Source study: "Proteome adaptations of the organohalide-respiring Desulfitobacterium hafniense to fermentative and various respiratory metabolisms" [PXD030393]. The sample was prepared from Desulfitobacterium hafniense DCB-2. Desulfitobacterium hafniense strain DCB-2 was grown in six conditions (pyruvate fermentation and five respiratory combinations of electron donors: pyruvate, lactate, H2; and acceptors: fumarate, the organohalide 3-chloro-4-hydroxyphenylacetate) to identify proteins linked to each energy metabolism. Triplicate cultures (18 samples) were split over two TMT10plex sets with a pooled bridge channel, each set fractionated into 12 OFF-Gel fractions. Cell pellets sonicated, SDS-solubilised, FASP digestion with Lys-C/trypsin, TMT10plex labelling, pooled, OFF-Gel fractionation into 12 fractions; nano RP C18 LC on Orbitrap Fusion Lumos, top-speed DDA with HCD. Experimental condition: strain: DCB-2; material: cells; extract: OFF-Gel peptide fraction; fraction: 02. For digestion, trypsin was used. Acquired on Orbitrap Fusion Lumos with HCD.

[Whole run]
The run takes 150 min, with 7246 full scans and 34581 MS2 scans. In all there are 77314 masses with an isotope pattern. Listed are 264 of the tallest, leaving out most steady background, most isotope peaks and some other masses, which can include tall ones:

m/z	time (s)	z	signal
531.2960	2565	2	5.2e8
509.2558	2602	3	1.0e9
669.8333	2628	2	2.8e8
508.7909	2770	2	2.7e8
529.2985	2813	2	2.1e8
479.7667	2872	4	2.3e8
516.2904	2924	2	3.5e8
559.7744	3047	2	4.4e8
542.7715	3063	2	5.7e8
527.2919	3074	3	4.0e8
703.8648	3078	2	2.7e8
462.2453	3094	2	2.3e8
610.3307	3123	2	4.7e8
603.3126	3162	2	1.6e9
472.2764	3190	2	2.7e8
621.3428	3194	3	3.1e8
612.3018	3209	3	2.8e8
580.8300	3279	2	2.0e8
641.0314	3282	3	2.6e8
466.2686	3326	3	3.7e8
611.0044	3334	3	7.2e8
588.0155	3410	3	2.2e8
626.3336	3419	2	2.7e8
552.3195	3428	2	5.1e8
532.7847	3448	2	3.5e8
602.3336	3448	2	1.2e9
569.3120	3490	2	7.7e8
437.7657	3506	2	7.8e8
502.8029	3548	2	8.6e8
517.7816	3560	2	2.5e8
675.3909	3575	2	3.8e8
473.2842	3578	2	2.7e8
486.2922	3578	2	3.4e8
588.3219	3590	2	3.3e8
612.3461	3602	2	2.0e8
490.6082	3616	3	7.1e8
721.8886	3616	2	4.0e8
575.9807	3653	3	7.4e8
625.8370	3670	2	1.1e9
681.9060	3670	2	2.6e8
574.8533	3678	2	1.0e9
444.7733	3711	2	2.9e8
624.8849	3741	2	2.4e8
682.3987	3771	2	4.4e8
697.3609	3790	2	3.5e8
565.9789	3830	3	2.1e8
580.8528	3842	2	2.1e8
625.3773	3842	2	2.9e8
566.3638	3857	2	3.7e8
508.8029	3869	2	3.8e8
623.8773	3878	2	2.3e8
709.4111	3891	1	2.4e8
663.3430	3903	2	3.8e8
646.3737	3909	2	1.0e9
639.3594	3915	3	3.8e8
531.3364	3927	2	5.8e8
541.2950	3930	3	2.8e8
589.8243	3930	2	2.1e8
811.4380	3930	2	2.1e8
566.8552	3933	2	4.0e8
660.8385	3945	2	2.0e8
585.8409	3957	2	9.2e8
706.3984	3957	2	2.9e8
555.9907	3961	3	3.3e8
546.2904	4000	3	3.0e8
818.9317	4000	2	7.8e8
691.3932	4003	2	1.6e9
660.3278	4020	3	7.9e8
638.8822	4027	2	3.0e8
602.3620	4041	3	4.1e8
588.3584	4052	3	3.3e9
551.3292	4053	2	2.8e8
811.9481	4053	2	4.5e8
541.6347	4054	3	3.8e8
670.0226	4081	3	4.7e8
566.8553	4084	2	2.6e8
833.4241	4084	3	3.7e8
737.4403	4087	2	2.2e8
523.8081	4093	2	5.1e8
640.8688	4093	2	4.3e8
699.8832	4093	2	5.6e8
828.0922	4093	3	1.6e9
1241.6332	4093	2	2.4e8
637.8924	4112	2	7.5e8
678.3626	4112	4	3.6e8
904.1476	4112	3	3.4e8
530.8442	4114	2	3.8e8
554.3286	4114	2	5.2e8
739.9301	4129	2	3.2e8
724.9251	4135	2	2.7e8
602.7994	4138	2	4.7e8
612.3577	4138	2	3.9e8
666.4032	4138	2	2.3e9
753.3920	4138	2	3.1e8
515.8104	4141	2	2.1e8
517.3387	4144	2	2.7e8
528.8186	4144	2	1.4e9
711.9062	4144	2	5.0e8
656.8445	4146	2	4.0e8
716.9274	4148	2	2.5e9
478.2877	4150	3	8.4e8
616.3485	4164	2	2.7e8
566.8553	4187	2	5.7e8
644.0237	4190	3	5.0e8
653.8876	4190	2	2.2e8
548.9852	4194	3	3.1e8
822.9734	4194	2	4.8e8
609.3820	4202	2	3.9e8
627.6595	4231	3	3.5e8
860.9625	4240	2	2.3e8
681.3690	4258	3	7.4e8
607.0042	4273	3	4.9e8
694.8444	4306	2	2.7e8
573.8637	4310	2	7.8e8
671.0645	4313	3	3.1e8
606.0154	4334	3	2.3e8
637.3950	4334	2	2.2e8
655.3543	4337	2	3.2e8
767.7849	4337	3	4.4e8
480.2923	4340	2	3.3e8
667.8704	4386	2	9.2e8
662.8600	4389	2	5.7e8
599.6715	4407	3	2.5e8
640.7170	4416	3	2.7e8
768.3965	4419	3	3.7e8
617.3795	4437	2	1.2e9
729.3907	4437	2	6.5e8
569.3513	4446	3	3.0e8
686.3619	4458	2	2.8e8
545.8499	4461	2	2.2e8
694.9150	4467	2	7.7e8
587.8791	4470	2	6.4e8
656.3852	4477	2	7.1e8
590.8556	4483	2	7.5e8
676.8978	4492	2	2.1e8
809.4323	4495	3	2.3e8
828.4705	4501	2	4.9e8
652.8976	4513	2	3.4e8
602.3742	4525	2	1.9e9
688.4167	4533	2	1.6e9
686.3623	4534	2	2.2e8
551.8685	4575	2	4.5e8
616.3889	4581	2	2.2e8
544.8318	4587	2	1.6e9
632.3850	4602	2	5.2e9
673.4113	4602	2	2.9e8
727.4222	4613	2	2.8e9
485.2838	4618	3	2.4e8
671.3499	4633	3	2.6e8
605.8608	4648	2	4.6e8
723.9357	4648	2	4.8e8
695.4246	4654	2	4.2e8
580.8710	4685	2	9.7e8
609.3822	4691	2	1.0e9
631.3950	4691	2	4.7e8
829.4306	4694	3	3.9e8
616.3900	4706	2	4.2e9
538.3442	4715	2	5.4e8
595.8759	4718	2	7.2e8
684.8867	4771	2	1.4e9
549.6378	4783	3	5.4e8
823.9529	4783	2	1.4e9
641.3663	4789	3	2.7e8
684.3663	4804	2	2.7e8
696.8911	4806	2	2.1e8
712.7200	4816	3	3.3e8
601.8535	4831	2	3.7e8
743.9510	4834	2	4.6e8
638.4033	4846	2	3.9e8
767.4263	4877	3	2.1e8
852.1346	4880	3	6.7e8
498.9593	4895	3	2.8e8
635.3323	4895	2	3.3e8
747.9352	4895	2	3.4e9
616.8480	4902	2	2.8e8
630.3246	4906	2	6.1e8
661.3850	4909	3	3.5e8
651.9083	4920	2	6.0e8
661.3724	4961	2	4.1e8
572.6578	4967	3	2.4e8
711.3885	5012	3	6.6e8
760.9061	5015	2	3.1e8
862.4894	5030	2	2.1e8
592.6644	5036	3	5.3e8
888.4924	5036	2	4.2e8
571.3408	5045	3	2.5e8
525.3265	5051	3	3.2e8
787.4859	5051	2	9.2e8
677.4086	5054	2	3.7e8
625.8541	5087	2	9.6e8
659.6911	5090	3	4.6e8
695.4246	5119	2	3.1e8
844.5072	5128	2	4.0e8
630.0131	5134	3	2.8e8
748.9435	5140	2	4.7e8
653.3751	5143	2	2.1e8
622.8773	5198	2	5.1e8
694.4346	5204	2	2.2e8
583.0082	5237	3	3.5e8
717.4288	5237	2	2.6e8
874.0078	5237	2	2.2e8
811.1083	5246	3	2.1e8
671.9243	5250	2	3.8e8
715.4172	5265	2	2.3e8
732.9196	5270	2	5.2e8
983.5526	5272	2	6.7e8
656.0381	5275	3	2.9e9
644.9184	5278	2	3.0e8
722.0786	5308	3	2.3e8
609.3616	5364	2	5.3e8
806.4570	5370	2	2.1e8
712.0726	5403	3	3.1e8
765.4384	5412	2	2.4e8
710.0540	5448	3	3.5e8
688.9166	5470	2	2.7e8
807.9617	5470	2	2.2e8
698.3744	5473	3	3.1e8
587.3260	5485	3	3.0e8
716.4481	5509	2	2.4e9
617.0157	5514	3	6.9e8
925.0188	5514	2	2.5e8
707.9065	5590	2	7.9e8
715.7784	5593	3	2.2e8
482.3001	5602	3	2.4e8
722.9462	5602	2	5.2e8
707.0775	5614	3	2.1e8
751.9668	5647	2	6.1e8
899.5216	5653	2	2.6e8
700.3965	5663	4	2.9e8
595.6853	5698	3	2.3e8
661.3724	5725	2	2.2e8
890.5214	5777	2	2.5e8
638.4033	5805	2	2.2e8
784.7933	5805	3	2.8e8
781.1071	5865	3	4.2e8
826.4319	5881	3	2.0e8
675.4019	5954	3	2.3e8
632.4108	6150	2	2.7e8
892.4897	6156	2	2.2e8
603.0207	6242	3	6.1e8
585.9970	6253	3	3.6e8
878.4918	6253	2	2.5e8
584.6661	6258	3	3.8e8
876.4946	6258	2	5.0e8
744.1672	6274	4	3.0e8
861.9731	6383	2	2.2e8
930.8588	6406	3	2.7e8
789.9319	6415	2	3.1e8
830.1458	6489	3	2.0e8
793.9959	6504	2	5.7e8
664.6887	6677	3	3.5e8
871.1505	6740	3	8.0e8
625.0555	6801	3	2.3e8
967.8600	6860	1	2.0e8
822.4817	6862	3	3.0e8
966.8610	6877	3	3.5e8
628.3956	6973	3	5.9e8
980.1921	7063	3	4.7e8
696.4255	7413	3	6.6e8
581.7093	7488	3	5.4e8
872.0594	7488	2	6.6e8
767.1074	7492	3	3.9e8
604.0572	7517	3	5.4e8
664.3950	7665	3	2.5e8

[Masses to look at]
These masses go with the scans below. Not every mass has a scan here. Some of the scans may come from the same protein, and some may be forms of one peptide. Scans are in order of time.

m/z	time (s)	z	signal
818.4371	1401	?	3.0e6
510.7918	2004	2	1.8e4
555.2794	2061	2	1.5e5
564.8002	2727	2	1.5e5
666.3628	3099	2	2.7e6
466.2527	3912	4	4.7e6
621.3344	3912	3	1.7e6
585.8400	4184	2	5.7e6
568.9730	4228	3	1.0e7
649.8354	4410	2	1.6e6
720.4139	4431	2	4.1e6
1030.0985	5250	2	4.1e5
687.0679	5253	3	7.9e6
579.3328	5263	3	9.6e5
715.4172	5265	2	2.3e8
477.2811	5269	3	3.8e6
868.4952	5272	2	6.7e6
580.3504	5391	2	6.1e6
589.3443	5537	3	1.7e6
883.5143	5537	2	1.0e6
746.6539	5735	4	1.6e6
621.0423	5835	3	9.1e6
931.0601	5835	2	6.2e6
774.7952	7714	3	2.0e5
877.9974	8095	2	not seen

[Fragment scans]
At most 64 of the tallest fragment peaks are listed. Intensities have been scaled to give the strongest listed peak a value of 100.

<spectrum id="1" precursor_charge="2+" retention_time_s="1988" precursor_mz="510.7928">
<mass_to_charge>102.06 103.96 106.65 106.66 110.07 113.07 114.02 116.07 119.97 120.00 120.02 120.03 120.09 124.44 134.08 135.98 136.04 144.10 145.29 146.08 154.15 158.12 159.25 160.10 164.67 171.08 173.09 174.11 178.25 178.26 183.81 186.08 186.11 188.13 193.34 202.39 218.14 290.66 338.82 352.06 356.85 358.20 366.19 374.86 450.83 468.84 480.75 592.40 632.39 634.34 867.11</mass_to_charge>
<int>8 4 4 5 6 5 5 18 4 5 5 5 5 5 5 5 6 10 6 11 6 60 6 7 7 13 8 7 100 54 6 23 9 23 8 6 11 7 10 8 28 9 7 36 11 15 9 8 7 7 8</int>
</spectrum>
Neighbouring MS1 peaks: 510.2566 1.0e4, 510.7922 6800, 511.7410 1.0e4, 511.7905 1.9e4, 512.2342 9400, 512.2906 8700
Likeliest peptide: not identified

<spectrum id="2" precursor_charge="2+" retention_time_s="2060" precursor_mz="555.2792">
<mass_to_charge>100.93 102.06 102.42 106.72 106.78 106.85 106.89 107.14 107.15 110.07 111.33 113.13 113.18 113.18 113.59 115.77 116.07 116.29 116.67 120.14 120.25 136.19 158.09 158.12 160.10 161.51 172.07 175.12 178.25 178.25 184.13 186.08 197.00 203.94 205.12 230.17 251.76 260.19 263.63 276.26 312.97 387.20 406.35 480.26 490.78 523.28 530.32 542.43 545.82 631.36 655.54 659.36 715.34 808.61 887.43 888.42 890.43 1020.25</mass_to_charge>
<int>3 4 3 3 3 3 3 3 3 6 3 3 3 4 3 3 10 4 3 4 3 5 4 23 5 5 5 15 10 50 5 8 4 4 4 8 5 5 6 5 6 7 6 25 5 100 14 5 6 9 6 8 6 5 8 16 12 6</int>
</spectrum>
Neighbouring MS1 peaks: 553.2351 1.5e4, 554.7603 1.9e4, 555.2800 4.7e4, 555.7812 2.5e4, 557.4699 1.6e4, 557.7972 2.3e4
Likeliest peptide: unidentified

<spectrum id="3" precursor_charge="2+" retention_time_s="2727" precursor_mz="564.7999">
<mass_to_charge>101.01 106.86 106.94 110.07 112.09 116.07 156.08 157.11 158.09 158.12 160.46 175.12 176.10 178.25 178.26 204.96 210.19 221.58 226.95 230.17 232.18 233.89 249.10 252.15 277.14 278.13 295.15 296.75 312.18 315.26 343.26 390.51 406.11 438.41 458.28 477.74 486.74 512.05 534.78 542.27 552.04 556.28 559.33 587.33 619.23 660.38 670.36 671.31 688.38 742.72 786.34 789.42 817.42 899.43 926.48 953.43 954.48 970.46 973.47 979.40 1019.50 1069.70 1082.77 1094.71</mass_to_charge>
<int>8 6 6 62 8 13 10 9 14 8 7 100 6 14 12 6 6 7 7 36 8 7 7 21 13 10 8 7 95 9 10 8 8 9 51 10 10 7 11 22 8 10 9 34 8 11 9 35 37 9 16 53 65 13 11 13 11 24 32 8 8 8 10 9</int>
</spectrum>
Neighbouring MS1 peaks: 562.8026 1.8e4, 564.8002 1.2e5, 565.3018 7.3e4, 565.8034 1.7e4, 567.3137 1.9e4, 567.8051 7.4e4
Likeliest peptide: (tmt)-LDETEHR (0.99)
From: ABC-type phosphate transport system periplasmic component-like protein (Dhaf_1989, B8FRB3)
Matched peaks: 110.07 [Imm-H]; 112.09 [Imm-R-NH3]; 157.11 [y1-H2O]; 158.09 [y1-NH3]; 175.12 [y1]; 230.17 [intact tag]; 295.15 [y2-NH3]; 312.18 [y2]; 315.26 [a1]; 343.26 [b1]; 458.28 [b2]; 477.74 [b6(2+)]; 542.27 [y4]; 556.28 [precursor-NH3(2+)]; 559.33 [a3]; 587.33 [b3]; 660.38 [a4]; 670.36 [b4-H2O]; 671.31 [y5]; 688.38 [b4]; 786.34 [y6]; 789.42 [a5]; 817.42 [b5]; 926.48 [a6]; 954.48 [b6]

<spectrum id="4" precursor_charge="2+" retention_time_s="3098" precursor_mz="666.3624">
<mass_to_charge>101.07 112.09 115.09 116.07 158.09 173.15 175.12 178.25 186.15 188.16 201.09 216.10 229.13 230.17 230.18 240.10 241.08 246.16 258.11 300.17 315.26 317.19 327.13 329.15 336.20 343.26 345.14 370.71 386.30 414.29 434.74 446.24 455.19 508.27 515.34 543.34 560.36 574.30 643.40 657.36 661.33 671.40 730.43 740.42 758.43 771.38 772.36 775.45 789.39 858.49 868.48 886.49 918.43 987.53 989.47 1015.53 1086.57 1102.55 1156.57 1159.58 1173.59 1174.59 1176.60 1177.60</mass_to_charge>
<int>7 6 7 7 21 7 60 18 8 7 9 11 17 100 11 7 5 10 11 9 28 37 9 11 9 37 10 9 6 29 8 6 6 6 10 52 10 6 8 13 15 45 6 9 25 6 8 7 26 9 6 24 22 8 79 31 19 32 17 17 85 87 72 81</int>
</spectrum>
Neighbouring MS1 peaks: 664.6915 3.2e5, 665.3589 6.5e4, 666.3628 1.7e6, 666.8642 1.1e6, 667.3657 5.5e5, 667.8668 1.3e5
Likeliest peptide: (tmt)-LAEQSQEAAR (0.99)
From: Methyl-accepting chemotaxis sensory transducer (Dhaf_0529, B8FUV0)
Matched peaks: 101.07 [Imm-Q]; 112.09 [Imm-R-NH3]; 158.09 [y1-NH3]; 175.12 [y1]; 201.09 [internal AE]; 216.10 [internal QS]; 229.13 [y2-NH3]; 230.17 [intact tag]; 240.10 [internal EQ-H2O]; 246.16 [y2]; 258.11 [internal EQ]; 300.17 [y3-NH3]; 315.26 [a1]; 317.19 [y3]; 327.13 [internal EQS-H2O]; 329.15 [internal AEQ]; 343.26 [b1]; 345.14 [internal EQS]; 386.30 [a2]; 414.29 [b2]; 446.24 [y4]; 515.34 [a3]; 543.34 [b3]; 574.30 [y5]; 643.40 [a4]; 657.36 [precursor-H2O(2+)]; 661.33 [y6]; 671.40 [b4]; 730.43 [a5]; 740.42 [b5-H2O]; 758.43 [b5]; 771.38 [y7-H2O]; 772.36 [y7-NH3]; 789.39 [y7]; 858.49 [a6]; 868.48 [b6-H2O]; 886.49 [b6]; 918.43 [y8]; 987.53 [a7]; 989.47 [y9]; 1015.53 [b7]; 1086.57 [b8]

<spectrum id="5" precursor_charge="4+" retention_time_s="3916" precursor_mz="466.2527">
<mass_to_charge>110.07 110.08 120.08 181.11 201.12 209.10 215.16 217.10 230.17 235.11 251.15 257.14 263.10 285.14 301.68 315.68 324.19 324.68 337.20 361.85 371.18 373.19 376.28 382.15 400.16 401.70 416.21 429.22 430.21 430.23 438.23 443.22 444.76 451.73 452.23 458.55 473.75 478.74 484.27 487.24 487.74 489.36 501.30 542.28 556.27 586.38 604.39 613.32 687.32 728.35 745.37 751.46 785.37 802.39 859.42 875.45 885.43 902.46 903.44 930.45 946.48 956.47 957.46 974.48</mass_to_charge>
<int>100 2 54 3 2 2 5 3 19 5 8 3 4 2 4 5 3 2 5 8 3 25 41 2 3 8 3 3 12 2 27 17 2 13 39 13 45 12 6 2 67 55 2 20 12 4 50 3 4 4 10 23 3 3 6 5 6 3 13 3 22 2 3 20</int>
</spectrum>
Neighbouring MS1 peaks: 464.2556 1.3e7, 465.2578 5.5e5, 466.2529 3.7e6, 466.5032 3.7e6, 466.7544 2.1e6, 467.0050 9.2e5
Likeliest peptide: (tmt)-RDEN(deam)GTAHFDLK(tmt) (0.99)
From: DUF177 domain-containing protein (Dhaf_3825, B8FRT1)
Matched peaks: 110.07 [Imm-H]; 120.08 [Imm-F]; 181.11 [internal AH-CO]; 209.10 [internal AH]; 230.17 [intact tag]; 235.11 [internal FD-CO]; 251.15 [b2(2+)]; 257.14 [internal HF-CO]; 263.10 [internal FD]; 285.14 [internal HF]; 315.68 [b3(2+)]; 371.18 [b8(3+)]; 373.19 [b4(2+)]; 376.28 [y1]; 400.16 [internal HFD]; 401.70 [b5(2+)]; 443.22 [b6-H2O(2+)]; 444.76 [y5(2+)]; 452.23 [b6(2+)]; 458.55 [b10(3+)]; 478.74 [b7-H2O(2+)]; 484.27 [b2-NH3]; 487.74 [b7(2+)]; 489.36 [y2]; 501.30 [b2]; 556.27 [b8(2+)]; 586.38 [y3-H2O]; 604.39 [y3]; 613.32 [b3-NH3]; 687.32 [b10(2+)]; 728.35 [b4-NH3]; 745.37 [b4]; 751.46 [y4]; 785.37 [b5-NH3]; 802.39 [b5]; 875.45 [a6]; 885.43 [b6-H2O]; 903.44 [b6]; 946.48 [a7]; 956.47 [b7-H2O]; 957.46 [b7-NH3]; 974.48 [b7]

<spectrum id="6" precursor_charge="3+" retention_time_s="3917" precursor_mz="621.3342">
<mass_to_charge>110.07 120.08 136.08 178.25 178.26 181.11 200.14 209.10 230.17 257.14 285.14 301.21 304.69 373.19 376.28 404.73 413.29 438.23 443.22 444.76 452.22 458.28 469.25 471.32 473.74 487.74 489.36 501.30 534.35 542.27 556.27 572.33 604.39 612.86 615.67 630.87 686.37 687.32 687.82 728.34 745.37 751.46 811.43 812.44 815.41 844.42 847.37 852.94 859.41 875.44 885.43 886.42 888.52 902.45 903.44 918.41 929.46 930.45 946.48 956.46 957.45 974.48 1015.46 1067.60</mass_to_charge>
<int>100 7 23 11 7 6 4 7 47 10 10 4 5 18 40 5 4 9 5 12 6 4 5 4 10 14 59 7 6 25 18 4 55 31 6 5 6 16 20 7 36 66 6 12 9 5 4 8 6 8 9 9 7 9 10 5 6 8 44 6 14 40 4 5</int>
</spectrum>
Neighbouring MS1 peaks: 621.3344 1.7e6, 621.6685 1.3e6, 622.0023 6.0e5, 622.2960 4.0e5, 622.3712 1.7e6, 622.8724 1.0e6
Same neutral mass as scan 5, at another charge and at about the same time. Shared peaks include that scan's b7(2+), b8(2+), b10(2+), y1, y2, y3, y4 and y5(2+).
Likeliest peptide: (tmt)-RDEN(deam)GTAHFDLK(tmt) (0.98)
From: DUF177 domain-containing protein (Dhaf_3825, B8FRT1)
Matched peaks: 110.07 [Imm-H]; 120.08 [Imm-F]; 181.11 [internal AH-CO]; 209.10 [internal AH]; 230.17 [intact tag]; 257.14 [internal HF-CO]; 285.14 [internal HF]; 373.19 [b4(2+)]; 376.28 [y1]; 443.22 [b6-H2O(2+)]; 444.76 [y5(2+)]; 452.22 [b6(2+)]; 487.74 [b7(2+)]; 489.36 [y2]; 501.30 [b2]; 556.27 [b8(2+)]; 604.39 [y3]; 687.32 [b10(2+)]; 687.82 [b10(2+) 13C]; 728.34 [b4-NH3]; 745.37 [b4]; 751.46 [y4]; 875.44 [a6]; 885.43 [b6-H2O]; 886.42 [b6-NH3]; 888.52 [y5]; 903.44 [b6]; 946.48 [a7]; 956.46 [b7-H2O]; 957.45 [b7-NH3]; 974.48 [b7]

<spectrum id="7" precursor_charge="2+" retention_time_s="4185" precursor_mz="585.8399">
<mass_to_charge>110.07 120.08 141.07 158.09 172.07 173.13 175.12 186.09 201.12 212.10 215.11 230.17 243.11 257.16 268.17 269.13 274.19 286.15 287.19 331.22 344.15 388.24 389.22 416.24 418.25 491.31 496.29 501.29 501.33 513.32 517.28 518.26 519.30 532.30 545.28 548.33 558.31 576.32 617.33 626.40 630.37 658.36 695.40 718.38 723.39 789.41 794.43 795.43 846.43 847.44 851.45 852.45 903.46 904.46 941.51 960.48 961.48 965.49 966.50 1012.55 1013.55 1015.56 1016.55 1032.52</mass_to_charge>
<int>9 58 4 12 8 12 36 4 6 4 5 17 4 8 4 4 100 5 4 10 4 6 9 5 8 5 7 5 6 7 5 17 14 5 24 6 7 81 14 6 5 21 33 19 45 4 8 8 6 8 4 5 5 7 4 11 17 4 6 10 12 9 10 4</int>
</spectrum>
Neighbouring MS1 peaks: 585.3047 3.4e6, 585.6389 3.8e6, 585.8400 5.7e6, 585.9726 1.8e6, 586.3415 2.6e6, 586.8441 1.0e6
Likeliest peptide: (tmt)-GEEIPLGAR (0.99)
From: Metal dependent phosphohydrolase (Dhaf_0244, B8G0P3)
Matched peaks: 158.09 [y1-NH3]; 175.12 [y1]; 230.17 [intact tag]; 257.16 [y5(2+)]; 286.15 [y3-NH3]; 287.19 [b1]; 388.24 [a2]; 416.24 [b2]; 496.29 [y5-NH3]; 513.32 [y5]; 517.28 [a3]; 545.28 [b3]; 626.40 [y6]; 630.37 [a4]; 658.36 [b4]
Probably co-isolated: (tmt)-TSTGFAGGGATVEDVR [z=3] - 274.19 [y2]; 389.22 [y3]; 418.25 [b2]; 518.26 [y4]; 519.30 [b3]; 576.32 [b4]; 617.33 [y5]; 718.38 [y6]; 723.39 [b5]; 789.41 [y7]; 794.43 [b6]; 846.43 [y8]; 851.45 [b7]; 903.46 [y9]; 960.48 [y10]; 965.49 [b9]

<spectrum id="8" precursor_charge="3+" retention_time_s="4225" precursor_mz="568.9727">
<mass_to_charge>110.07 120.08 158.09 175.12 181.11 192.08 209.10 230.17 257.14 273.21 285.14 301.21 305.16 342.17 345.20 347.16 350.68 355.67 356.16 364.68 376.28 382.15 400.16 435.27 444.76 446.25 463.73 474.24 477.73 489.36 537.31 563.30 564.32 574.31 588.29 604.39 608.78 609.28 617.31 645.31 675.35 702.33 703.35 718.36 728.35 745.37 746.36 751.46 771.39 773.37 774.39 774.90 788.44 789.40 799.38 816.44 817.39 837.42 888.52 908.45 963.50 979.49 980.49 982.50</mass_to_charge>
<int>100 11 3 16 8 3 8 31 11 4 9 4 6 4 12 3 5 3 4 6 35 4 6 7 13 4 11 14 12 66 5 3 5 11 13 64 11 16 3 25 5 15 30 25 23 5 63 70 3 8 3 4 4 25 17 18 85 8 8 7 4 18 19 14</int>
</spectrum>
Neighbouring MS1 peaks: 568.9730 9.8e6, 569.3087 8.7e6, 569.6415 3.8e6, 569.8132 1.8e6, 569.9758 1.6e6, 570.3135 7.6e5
Compared with scan 6, the neutral mass is about 157.08 Da lighter. Shared peaks include that scan's y1, y2, y3, y4, y5 and y5(2+). Shifted by that mass, divided by the ion's charge: that scan's b4 to 588.29 (b3 here), b6 to 746.36 (b5 here), b7 to 817.39 (b6 here), b8(2+) to 477.73 (b7(2+) here), b10(2+) to 608.78 (b9(2+) here).
Likeliest peptide: (tmt)-DENGTAHFDLK(tmt) (0.99)
From: DUF177 domain-containing protein (Dhaf_3825, B8FRT1)
Matched peaks: 110.07 [Imm-H]; 120.08 [Imm-F]; 181.11 [internal AH-CO]; 209.10 [internal AH]; 230.17 [intact tag]; 257.14 [internal HF-CO]; 285.14 [internal HF]; 345.20 [b1]; 376.28 [y1]; 400.16 [internal HFD]; 444.76 [y5(2+)]; 446.25 [a2]; 474.24 [b2]; 477.73 [b7(2+)]; 489.36 [y2]; 588.29 [b3]; 604.39 [y3]; 608.78 [b9(2+)]; 609.28 [b9(2+) 13C]; 617.31 [a4]; 645.31 [b4]; 718.36 [a5]; 728.35 [b5-H2O]; 746.36 [b5]; 751.46 [y4]; 789.40 [a6]; 799.38 [b6-H2O]; 817.39 [b6]; 888.52 [y5]

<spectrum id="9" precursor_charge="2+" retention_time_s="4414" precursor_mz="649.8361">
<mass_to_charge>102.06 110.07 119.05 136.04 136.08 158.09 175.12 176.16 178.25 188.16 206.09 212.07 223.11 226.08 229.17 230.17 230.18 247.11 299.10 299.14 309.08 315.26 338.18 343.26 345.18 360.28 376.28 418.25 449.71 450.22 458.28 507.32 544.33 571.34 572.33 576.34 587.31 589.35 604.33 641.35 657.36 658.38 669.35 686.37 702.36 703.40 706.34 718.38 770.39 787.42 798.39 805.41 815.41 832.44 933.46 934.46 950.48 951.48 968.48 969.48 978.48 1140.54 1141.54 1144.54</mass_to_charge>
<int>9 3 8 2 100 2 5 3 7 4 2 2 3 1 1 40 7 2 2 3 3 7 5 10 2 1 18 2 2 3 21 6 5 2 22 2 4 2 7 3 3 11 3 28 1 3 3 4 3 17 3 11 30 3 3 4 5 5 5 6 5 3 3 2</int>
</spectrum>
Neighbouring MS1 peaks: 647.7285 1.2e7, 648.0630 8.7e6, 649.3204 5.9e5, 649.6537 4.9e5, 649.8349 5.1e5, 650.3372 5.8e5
Likeliest peptide: (tmt)-STWVEEYR (0.99)
From: Probable butyrate:acetyl-CoA coenzyme A-transferase (Dhaf_4529, B8FWN2)
Matched peaks: 102.06 [Imm-E]; 136.08 [Imm-Y]; 158.09 [y1-NH3]; 175.12 [y1]; 230.17 [intact tag]; 338.18 [y2]; 418.25 [b2]; 576.34 [a3]; 604.33 [b3]; 703.40 [b4]; 832.44 [b5]

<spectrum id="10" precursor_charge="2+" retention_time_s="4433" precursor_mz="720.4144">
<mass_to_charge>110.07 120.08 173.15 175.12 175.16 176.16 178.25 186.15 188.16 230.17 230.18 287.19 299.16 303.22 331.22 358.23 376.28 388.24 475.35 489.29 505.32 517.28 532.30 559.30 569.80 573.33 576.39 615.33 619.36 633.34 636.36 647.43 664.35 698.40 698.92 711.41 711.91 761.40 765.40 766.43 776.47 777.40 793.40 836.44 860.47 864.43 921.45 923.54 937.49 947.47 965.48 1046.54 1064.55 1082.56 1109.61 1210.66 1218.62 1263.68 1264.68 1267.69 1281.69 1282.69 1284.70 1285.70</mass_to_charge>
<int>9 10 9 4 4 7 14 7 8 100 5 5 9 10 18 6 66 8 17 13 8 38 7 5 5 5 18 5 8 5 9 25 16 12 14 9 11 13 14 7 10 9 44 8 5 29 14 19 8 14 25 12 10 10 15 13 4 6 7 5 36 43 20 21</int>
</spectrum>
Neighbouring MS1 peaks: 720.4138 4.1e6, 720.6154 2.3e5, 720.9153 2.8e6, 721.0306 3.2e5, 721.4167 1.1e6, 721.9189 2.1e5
Likeliest peptide: (tmt)-FTADEATVK(tmt) (0.55); alternatively (tmt)-FTADEAVTK(tmt) (0.05)
The peaks leave doubt about the order of one residue pair.
Matched peaks, assuming the first: 120.08 [Imm-F]; 230.17 [intact tag]; 376.28 [y1]; 475.35 [y2]; 532.30 [y8(2+)]; 576.39 [y3]; 636.36 [a4]; 647.43 [y4]; 664.35 [b4]; 711.41 [precursor-H2O(2+)]; 711.91 [precursor-H2O(2+) 13C]; 765.40 [a5]; 776.47 [y5]; 793.40 [b5]; 836.44 [a6]; 864.43 [b6]; 937.49 [a7]; 947.47 [b7-H2O]; 965.48 [b7]; 1046.54 [b8-H2O]; 1064.55 [b8]

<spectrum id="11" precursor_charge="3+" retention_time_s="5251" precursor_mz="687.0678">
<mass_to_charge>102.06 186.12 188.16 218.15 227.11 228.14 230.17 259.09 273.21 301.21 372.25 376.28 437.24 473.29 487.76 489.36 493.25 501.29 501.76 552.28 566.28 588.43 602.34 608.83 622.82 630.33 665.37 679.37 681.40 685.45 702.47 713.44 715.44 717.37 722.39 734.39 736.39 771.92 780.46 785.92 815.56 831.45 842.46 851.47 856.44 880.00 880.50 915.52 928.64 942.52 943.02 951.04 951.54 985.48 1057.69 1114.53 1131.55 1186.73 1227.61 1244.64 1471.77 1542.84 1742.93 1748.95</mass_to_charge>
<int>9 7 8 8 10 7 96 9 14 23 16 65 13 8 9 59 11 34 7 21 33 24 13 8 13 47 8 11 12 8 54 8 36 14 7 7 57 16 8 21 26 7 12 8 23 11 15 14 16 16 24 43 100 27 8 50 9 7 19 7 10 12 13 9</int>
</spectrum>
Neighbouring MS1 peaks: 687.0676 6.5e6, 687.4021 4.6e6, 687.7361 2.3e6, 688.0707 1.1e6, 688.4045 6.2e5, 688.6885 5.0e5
Likeliest peptide: (tmt)-AAEESREELINVLK(tmt) (0.99)
From: Cell division protein FtsZ (ftsZ, B8FT51)
Matched peaks: 102.06 [Imm-E]; 228.14 [internal IN]; 230.17 [intact tag]; 259.09 [internal EE]; 273.21 [a1]; 301.21 [b1]; 372.25 [b2]; 376.28 [y1]; 437.24 [b6(2+)]; 473.29 [a3]; 489.36 [y2]; 493.25 [b7-NH3(2+)]; 501.29 [b3]; 501.76 [b7(2+)]; 566.28 [b8(2+)]; 588.43 [y3]; 602.34 [a4]; 622.82 [b9(2+)]; 630.33 [b4]; 679.37 [b10(2+)]; 681.40 [precursor-NH3(3+)]; 685.45 [y4-NH3]; 702.47 [y4]; 715.44 [y10(2+)]; 717.37 [b5]; 736.39 [b11(2+)]; 785.92 [b12(2+)]; 815.56 [y5]; 842.46 [b13(2+)]; 856.44 [b6-NH3]; 880.00 [y13(2+)]; 880.50 [y13(2+) 13C]; 928.64 [y6]; 985.48 [b7-NH3]; 1057.69 [y7]; 1114.53 [b8-NH3]; 1131.55 [b8]; 1186.73 [y8]; 1227.61 [b9-NH3]; 1244.64 [b9]; 1471.77 [b11]

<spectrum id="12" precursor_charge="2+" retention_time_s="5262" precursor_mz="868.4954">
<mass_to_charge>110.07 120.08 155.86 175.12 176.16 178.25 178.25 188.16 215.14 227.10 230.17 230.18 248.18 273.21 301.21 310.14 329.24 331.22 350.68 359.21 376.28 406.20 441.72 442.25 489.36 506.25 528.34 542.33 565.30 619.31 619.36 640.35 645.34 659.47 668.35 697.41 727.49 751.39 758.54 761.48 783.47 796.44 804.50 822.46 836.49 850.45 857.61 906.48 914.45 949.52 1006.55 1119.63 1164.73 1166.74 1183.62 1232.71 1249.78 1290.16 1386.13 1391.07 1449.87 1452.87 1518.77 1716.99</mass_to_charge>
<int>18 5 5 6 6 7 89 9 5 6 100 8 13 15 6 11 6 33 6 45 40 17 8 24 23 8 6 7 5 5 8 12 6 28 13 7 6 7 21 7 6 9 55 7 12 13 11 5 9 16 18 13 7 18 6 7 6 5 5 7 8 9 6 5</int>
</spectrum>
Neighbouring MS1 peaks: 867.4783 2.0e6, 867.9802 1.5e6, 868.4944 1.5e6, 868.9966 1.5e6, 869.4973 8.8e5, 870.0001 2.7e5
Likeliest peptide: (tmt)-EM(ox)PEM(ox)VVGIIK(tmt) (0.99)
From: PEP-utilising protein mobile region (Dhaf_4241, B8FUH8)
Matched peaks: 230.17 [intact tag]; 331.22 [a1]; 359.21 [b1]; 376.28 [y1]; 442.25 [b2-CH4SO]; 489.36 [y2]; 506.25 [b2]; 659.47 [y4]; 668.35 [b4-CH4SO]; 758.54 [y5]; 857.61 [y6]; 914.45 [b6-CH4SO]; 1166.74 [y9-CH4SO]; 1183.62 [b9-CH4SO]

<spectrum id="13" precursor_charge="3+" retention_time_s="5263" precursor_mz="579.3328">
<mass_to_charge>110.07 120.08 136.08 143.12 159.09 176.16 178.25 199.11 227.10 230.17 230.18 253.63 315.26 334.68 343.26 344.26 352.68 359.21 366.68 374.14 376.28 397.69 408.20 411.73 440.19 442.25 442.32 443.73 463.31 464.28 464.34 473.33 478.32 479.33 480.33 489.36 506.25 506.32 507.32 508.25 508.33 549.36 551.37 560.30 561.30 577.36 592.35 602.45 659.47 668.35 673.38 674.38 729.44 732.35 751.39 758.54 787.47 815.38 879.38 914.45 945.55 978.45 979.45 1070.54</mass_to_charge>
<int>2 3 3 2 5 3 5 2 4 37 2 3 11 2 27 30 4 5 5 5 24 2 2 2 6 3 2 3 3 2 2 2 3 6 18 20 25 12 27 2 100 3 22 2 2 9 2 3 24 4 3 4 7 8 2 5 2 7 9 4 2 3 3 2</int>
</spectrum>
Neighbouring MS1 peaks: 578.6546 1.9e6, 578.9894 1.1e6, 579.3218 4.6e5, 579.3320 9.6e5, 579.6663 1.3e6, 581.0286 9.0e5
The same neutral mass as scan 12, at another charge and at about the same time. Recurring here: scan 12's b1, b2, y1, y2, y4 and y5.
Likeliest peptide: (tmt)-EM(ox)PEM(ox)VVGIIK(tmt) (0.99)
From: PEP-utilising protein mobile region (Dhaf_4241, B8FUH8)
Matched peaks: 230.17 [intact tag]; 359.21 [b1]; 374.14 [internal M(ox)PE]; 376.28 [y1]; 442.25 [b2-CH4SO]; 489.36 [y2]; 506.25 [b2]; 602.45 [y3]; 659.47 [y4]; 668.35 [b4-CH4SO]; 732.35 [b4]; 758.54 [y5]; 815.38 [b5-CH4SO]; 879.38 [b5]; 914.45 [b6-CH4SO]; 978.45 [b6]; 1070.54 [b8-CH4SO]

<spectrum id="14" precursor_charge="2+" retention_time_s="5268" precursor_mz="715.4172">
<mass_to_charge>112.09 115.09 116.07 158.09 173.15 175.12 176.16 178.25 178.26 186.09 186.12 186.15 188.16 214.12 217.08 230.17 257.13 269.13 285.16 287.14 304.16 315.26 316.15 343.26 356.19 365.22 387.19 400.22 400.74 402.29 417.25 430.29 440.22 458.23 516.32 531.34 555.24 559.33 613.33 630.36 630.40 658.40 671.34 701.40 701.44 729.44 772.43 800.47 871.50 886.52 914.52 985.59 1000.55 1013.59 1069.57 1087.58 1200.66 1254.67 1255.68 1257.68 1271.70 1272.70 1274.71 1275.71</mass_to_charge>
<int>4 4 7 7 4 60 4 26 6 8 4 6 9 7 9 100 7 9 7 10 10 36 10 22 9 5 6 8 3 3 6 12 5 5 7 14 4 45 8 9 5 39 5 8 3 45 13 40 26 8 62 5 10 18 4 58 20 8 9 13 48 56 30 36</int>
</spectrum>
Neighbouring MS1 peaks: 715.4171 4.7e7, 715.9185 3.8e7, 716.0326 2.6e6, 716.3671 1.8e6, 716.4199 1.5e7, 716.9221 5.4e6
Likeliest peptide: (tmt)-ISEVAANVIER (0.99)
From: Asp23/Gls24 family envelope stress response protein (Dhaf_3838, B8FS66)
Matched peaks: 112.09 [Imm-R-NH3]; 158.09 [y1-NH3]; 175.12 [y1]; 186.09 [internal AN]; 186.12 [internal NV-CO]; 214.12 [internal NV]; 217.08 [internal SE]; 230.17 [intact tag]; 257.13 [internal AAN]; 285.16 [internal ANV]; 287.14 [y2-NH3]; 304.16 [y2]; 315.26 [a1]; 316.15 [internal SEV]; 343.26 [b1]; 356.19 [internal VAAN]; 387.19 [internal SEVA]; 400.22 [y3-NH3]; 402.29 [a2]; 417.25 [y3]; 430.29 [b2]; 516.32 [y4]; 531.34 [a3]; 559.33 [b3]; 613.33 [y5-NH3]; 630.36 [y5]; 630.40 [a4]; 658.40 [b4]; 701.40 [y6]; 701.44 [a5]; 729.44 [b5]; 772.43 [y7]; 800.47 [b6]; 871.50 [y8]; 886.52 [a7]; 914.52 [b7]; 985.59 [a8]; 1000.55 [y9]; 1013.59 [b8]; 1069.57 [y10-H2O]; 1087.58 [y10]

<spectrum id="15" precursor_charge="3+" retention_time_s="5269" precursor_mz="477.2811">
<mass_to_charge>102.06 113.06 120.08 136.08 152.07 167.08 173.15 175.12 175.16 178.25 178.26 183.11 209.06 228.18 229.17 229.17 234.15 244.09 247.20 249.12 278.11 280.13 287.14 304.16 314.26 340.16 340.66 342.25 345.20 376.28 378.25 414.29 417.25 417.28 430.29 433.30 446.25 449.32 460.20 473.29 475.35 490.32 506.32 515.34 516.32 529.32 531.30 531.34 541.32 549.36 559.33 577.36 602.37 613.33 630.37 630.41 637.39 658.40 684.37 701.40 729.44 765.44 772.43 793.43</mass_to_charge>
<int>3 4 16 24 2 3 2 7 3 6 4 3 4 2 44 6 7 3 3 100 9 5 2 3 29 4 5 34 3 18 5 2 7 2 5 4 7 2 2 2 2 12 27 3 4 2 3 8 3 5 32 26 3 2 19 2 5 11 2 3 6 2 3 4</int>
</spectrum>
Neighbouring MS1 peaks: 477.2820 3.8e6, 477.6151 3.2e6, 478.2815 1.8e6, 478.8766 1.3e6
Same neutral mass as scan 14, at another charge and at about the same time. Shared peaks include that scan's b4, b5, y1, y2, y3, y4, y6 and y7.
Likeliest peptide: (tmt)-ISEVAANVIER (0.99)
From: Asp23/Gls24 family envelope stress response protein (Dhaf_3838, B8FS66)
Matched peaks: 102.06 [Imm-E]; 175.12 [y1]; 287.14 [y2-NH3]; 304.16 [y2]; 417.25 [y3]; 430.29 [b2]; 516.32 [y4]; 531.34 [a3]; 541.32 [b3-H2O]; 559.33 [b3]; 613.33 [y5-NH3]; 630.41 [a4]; 658.40 [b4]; 684.37 [y6-NH3]; 701.40 [y6]; 729.44 [b5]; 772.43 [y7]

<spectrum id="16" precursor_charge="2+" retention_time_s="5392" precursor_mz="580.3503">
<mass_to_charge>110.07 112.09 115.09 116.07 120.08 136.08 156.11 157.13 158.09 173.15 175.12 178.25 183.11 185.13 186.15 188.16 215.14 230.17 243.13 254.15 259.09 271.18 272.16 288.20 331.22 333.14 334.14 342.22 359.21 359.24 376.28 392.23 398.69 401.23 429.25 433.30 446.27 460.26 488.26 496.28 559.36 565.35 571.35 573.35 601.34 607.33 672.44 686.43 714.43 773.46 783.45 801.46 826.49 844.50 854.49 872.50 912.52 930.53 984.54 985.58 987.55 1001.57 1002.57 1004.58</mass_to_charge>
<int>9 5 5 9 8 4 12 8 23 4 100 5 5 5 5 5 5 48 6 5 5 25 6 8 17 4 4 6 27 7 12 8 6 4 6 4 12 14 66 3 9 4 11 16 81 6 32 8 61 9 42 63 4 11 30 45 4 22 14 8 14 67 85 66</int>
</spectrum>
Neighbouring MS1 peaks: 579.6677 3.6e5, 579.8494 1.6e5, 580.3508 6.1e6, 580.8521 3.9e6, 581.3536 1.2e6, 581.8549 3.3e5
Likeliest peptide: (tmt)-EELLSALR (0.99)
From: PEP-utilising protein mobile region (Dhaf_4241, B8FUH8)
Matched peaks: 112.09 [Imm-R-NH3]; 157.13 [internal AL-CO]; 158.09 [y1-NH3]; 175.12 [y1]; 185.13 [internal AL]; 215.14 [internal EL-CO]; 230.17 [intact tag]; 243.13 [internal EL]; 254.15 [internal LSA-H2O]; 271.18 [y2-NH3]; 272.16 [internal LSA]; 288.20 [y2]; 331.22 [a1]; 342.22 [y3-NH3]; 359.21 [b1]; 359.24 [y3]; 429.25 [y4-NH3]; 446.27 [y4]; 460.26 [a2]; 488.26 [b2]; 559.36 [y5]; 571.35 [precursor-H2O(2+)]; 573.35 [a3]; 601.34 [b3]; 672.44 [y6]; 686.43 [a4]; 714.43 [b4]; 773.46 [a5]; 783.45 [b5-H2O]; 801.46 [b5]; 844.50 [a6]; 854.49 [b6-H2O]; 872.50 [b6]; 985.58 [b7]

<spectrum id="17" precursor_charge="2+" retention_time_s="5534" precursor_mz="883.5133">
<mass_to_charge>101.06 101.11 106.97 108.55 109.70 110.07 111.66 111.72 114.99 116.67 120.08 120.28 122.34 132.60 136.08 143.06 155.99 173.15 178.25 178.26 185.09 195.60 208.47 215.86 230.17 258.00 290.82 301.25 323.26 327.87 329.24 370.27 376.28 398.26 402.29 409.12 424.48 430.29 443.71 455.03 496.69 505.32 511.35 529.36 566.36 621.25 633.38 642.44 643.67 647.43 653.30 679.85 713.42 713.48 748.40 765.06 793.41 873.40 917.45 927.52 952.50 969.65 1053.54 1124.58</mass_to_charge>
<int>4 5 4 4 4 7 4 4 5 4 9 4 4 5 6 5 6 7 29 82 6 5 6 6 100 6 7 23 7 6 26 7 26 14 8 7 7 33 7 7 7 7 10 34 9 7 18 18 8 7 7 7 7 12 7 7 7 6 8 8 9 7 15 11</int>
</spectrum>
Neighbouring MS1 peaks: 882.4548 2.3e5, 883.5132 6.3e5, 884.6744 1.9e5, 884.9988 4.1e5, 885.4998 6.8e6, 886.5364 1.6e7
Likeliest peptide: (tmt)-VTVIATGFDQQ(deam)K(tmt) (0.95)
From: Cell division protein FtsZ (ftsZ, B8FT51)
Matched peaks: 120.08 [Imm-F]; 230.17 [intact tag]; 301.25 [a1]; 329.24 [b1]; 376.28 [y1]; 402.29 [a2]; 430.29 [b2]; 505.32 [y2]; 511.35 [b3-H2O]; 529.36 [b3]; 633.38 [y3]; 642.44 [b4]; 713.48 [b5]; 748.40 [y4]; 952.50 [y6]; 1053.54 [y7]; 1124.58 [y8]

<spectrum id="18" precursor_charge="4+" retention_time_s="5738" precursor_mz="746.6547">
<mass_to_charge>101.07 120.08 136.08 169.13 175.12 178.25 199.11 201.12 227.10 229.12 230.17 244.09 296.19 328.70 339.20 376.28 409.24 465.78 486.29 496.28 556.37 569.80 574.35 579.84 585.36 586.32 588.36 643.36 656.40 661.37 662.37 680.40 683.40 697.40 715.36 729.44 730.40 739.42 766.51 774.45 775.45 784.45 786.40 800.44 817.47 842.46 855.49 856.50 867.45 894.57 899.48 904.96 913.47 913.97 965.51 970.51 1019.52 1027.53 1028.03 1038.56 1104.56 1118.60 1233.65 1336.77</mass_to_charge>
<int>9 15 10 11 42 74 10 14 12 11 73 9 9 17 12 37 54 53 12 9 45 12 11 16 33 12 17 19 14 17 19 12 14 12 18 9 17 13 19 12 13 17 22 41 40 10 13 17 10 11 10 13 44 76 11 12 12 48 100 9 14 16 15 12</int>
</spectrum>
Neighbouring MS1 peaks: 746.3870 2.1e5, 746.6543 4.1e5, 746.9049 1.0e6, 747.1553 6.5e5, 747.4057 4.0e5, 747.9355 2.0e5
Likeliest peptide: (tmt)-GNANEAIRPVAATSEDLDIPEFLRR (0.90)
From: Cell division protein FtsZ (ftsZ, B8FT51)
Matched peaks: 120.08 [Imm-F]; 175.12 [y1]; 230.17 [intact tag]; 296.19 [y4(2+)]; 339.20 [internal PVAA]; 409.24 [y6(2+)]; 465.78 [y7(2+)]; 574.35 [y4-NH3]; 579.84 [y9(2+)]; 586.32 [b4]; 643.36 [internal PEFLR]; 697.40 [b12(2+)]; 715.36 [b5]; 786.40 [b6]; 800.44 [y6-NH3]; 817.47 [y6]; 899.48 [b7]; 904.96 [b16-NH3(2+)]; 913.47 [b16(2+)]; 913.97 [b16(2+) 13C]; 1027.53 [b18(2+)]; 1028.03 [b18(2+) 13C]; 1038.56 [b8-NH3]

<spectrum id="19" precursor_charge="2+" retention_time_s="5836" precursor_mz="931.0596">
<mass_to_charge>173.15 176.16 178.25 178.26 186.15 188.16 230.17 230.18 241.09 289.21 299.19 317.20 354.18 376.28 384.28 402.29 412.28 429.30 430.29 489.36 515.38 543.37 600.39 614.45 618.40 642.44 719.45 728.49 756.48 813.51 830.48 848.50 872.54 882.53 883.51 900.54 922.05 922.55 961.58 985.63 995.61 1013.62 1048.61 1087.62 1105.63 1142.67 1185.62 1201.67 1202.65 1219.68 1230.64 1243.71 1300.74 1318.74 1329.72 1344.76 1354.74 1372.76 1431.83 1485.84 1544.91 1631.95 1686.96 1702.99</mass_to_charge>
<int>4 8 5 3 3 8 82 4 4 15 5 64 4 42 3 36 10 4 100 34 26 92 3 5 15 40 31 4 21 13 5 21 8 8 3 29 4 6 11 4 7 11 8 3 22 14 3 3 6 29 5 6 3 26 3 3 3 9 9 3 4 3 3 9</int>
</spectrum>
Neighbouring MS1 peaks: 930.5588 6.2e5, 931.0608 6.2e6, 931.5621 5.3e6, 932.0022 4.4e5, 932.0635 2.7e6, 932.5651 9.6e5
Likeliest peptide: (tmt)-SLIVNGSIETELK(tmt) (0.99)
From: DUF177 domain-containing protein (Dhaf_3825, B8FRT1)
Matched peaks: 230.17 [intact tag]; 289.21 [a1]; 317.20 [b1]; 376.28 [y1]; 402.29 [a2]; 412.28 [b2-H2O]; 430.29 [b2]; 489.36 [y2]; 515.38 [a3]; 543.37 [b3]; 600.39 [y3-H2O]; 614.45 [a4]; 618.40 [y3]; 642.44 [b4]; 719.45 [y4]; 728.49 [a5]; 756.48 [b5]; 813.51 [b6]; 830.48 [y5-H2O]; 848.50 [y5]; 872.54 [a7]; 882.53 [b7-H2O]; 883.51 [b7-NH3]; 900.54 [b7]; 922.05 [precursor-H2O(2+)]; 922.55 [precursor-NH3(2+)]; 961.58 [y6]; 985.63 [a8]; 995.61 [b8-H2O]; 1013.62 [b8]; 1048.61 [y7]; 1087.62 [y8-H2O]; 1105.63 [y8]; 1142.67 [b9]; 1201.67 [y9-H2O]; 1202.65 [y9-NH3]; 1219.68 [y9]; 1243.71 [b10]; 1300.74 [y10-H2O]; 1318.74 [y10]; 1344.76 [a11]; 1354.74 [b11-H2O]; 1372.76 [b11]; 1431.83 [y11]; 1485.84 [b12]; 1544.91 [y12]

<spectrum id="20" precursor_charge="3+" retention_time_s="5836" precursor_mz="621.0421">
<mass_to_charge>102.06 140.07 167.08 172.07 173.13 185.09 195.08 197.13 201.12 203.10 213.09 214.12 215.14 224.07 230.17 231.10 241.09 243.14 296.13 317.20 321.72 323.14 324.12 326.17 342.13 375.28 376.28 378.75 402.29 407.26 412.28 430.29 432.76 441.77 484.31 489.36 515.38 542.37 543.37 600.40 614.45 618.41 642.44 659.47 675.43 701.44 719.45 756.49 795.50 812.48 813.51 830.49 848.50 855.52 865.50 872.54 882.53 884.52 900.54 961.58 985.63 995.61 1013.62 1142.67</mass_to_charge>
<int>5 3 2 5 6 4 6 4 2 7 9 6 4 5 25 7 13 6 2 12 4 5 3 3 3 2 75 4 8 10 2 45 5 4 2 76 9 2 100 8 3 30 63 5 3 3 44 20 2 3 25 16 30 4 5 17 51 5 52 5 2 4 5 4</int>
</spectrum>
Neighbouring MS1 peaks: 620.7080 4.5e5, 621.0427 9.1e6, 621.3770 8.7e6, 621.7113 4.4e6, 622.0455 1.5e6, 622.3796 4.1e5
The same neutral mass as scan 19, in a different charge state and at about the same time. The peaks in common include that scan's b8, b9, y1, y2, y3, y4, y5 and y6.
Likeliest peptide: (tmt)-SLIVNGSIETELK(tmt) (0.99)
From: DUF177 domain-containing protein (Dhaf_3825, B8FRT1)
Matched peaks: 102.06 [Imm-E]; 172.07 [internal NG]; 173.13 [internal SI-CO]; 201.12 [internal SI]; 203.10 [internal ET-CO]; 213.09 [internal ET-H2O]; 214.12 [internal VN]; 215.14 [internal IE-CO]; 230.17 [intact tag]; 231.10 [internal ET]; 243.14 [internal IE]; 317.20 [b1]; 376.28 [y1]; 402.29 [a2]; 412.28 [b2-H2O]; 430.29 [b2]; 489.36 [y2]; 515.38 [a3]; 543.37 [b3]; 600.40 [y3-H2O]; 614.45 [a4]; 618.41 [y3]; 642.44 [b4]; 701.44 [y4-H2O]; 719.45 [y4]; 756.49 [b5]; 795.50 [b6-H2O]; 813.51 [b6]; 830.49 [y5-H2O]; 848.50 [y5]; 872.54 [a7]; 882.53 [b7-H2O]; 900.54 [b7]; 961.58 [y6]; 985.63 [a8]; 995.61 [b8-H2O]; 1013.62 [b8]; 1142.67 [b9]

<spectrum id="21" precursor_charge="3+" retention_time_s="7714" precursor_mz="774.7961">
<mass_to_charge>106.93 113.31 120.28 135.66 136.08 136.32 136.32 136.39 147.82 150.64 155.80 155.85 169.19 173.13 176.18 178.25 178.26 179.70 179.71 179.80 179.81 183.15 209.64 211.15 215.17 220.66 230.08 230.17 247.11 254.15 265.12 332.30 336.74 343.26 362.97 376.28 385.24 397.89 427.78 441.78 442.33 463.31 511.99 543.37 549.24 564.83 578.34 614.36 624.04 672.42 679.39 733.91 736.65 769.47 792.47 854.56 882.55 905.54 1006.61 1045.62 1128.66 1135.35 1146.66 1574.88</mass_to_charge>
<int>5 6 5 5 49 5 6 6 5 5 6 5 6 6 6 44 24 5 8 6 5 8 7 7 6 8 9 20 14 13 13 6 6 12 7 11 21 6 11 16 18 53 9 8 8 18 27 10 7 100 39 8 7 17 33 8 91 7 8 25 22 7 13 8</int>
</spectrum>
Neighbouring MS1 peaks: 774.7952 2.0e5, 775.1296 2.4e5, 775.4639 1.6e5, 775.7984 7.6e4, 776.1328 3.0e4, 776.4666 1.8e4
Likeliest peptide: (tmt)-IVTEPIYTVATLLTDSK(tmt) (0.99)
From: ABC-type phosphate transport system periplasmic component-like protein (Dhaf_1989, B8FRB3)
Matched peaks: 136.08 [Imm-Y]; 183.15 [internal PI-CO]; 211.15 [internal PI]; 230.17 [intact tag]; 247.11 [internal YT-H2O]; 265.12 [internal YT]; 343.26 [b1]; 376.28 [y1]; 442.33 [b2]; 463.31 [y2]; 543.37 [b3]; 578.34 [y3]; 672.42 [b4]; 679.39 [y4]; 769.47 [b5]; 792.47 [y5]; 854.56 [a6]; 882.55 [b6]; 1006.61 [y7]; 1045.62 [b7]; 1128.66 [b8-H2O]; 1146.66 [b8]

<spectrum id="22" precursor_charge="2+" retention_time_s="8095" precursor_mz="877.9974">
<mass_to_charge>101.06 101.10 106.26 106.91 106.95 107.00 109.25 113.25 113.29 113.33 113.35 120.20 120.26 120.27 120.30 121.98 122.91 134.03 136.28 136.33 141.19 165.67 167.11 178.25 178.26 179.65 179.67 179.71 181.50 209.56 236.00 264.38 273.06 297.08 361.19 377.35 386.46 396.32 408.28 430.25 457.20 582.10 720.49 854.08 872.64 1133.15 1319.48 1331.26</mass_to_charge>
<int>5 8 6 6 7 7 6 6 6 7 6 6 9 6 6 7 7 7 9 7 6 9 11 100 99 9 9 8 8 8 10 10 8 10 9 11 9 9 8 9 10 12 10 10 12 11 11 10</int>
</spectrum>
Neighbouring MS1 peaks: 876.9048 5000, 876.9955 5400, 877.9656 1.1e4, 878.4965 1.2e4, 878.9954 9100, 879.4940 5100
Likeliest peptide: no confident match

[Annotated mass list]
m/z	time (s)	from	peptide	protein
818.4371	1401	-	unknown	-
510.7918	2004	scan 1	unknown	-
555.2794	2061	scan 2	unknown	-
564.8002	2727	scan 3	(tmt)-LDETEHR	ABC-type phosphate transport system periplasmic component-like protein (B8FRB3)
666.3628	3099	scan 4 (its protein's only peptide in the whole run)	(tmt)-LAEQSQEAAR	Methyl-accepting chemotaxis sensory transducer (B8FUV0) (rests on one peptide)
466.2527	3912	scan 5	(tmt)-RDEN(deam)GTAHFDLK(tmt)	DUF177 domain-containing protein (B8FRT1)
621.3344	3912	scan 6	(tmt)-RDEN(deam)GTAHFDLK(tmt)	DUF177 domain-containing protein (B8FRT1)
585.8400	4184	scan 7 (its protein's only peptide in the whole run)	(tmt)-GEEIPLGAR	Metal dependent phosphohydrolase (B8G0P3) (rests on one peptide)
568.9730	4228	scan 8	(tmt)-DENGTAHFDLK(tmt)	DUF177 domain-containing protein (B8FRT1)
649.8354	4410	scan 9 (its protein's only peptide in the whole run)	(tmt)-STWVEEYR	Probable butyrate:acetyl-CoA coenzyme A-transferase (B8FWN2) (rests on one peptide)
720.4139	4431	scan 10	(tmt)-FTADEATVK(tmt) (uncertain)	-
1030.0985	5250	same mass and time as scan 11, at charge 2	(tmt)-AAEESREELINVLK(tmt)	ftsZ
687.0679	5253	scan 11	(tmt)-AAEESREELINVLK(tmt)	ftsZ
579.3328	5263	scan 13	(tmt)-EM(ox)PEM(ox)VVGIIK(tmt)	PEP-utilising protein mobile region (B8FUH8)
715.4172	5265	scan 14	(tmt)-ISEVAANVIER	Asp23/Gls24 family envelope stress response protein (B8FS66)
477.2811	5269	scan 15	(tmt)-ISEVAANVIER	Asp23/Gls24 family envelope stress response protein (B8FS66)
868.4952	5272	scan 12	(tmt)-EM(ox)PEM(ox)VVGIIK(tmt)	PEP-utilising protein mobile region (B8FUH8)
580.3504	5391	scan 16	(tmt)-EELLSALR	PEP-utilising protein mobile region (B8FUH8)
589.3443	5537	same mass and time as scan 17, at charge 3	(tmt)-VTVIATGFDQQ(deam)K(tmt)	ftsZ
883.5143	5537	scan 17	(tmt)-VTVIATGFDQQ(deam)K(tmt)	ftsZ
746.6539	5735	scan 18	(tmt)-GNANEAIRPVAATSEDLDIPEFLRR	ftsZ
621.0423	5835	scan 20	(tmt)-SLIVNGSIETELK(tmt)	DUF177 domain-containing protein (B8FRT1)
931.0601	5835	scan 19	(tmt)-SLIVNGSIETELK(tmt)	DUF177 domain-containing protein (B8FRT1)
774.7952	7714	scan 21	(tmt)-IVTEPIYTVATLLTDSK(tmt)	ABC-type phosphate transport system periplasmic component-like protein (B8FRB3)
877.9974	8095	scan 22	unknown	-

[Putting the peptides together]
- Scans 3 and 21: 2 peptides of ABC-type phosphate transport system periplasmic component-like protein (Dhaf_1989, B8FRB3). These scans cover residues 357-373 and 579-585 of its 630 residues.
- Scans 5, 6, 8, 19 and 20: 3 peptides of DUF177 domain-containing protein (Dhaf_3825, B8FRT1). These scans cover residues 10-21 and 52-64 of its 169 residues.
- Scans 11, 17 and 18: 3 peptides of Cell division protein FtsZ (ftsZ, B8FT51). These scans cover residues 81-94, 308-319 and 327-351 of its 353 residues.
- Scans 12, 13 and 16: 2 peptides of PEP-utilising protein mobile region (Dhaf_4241, B8FUH8). These scans cover residues 267-277 and 373-380 of its 560 residues.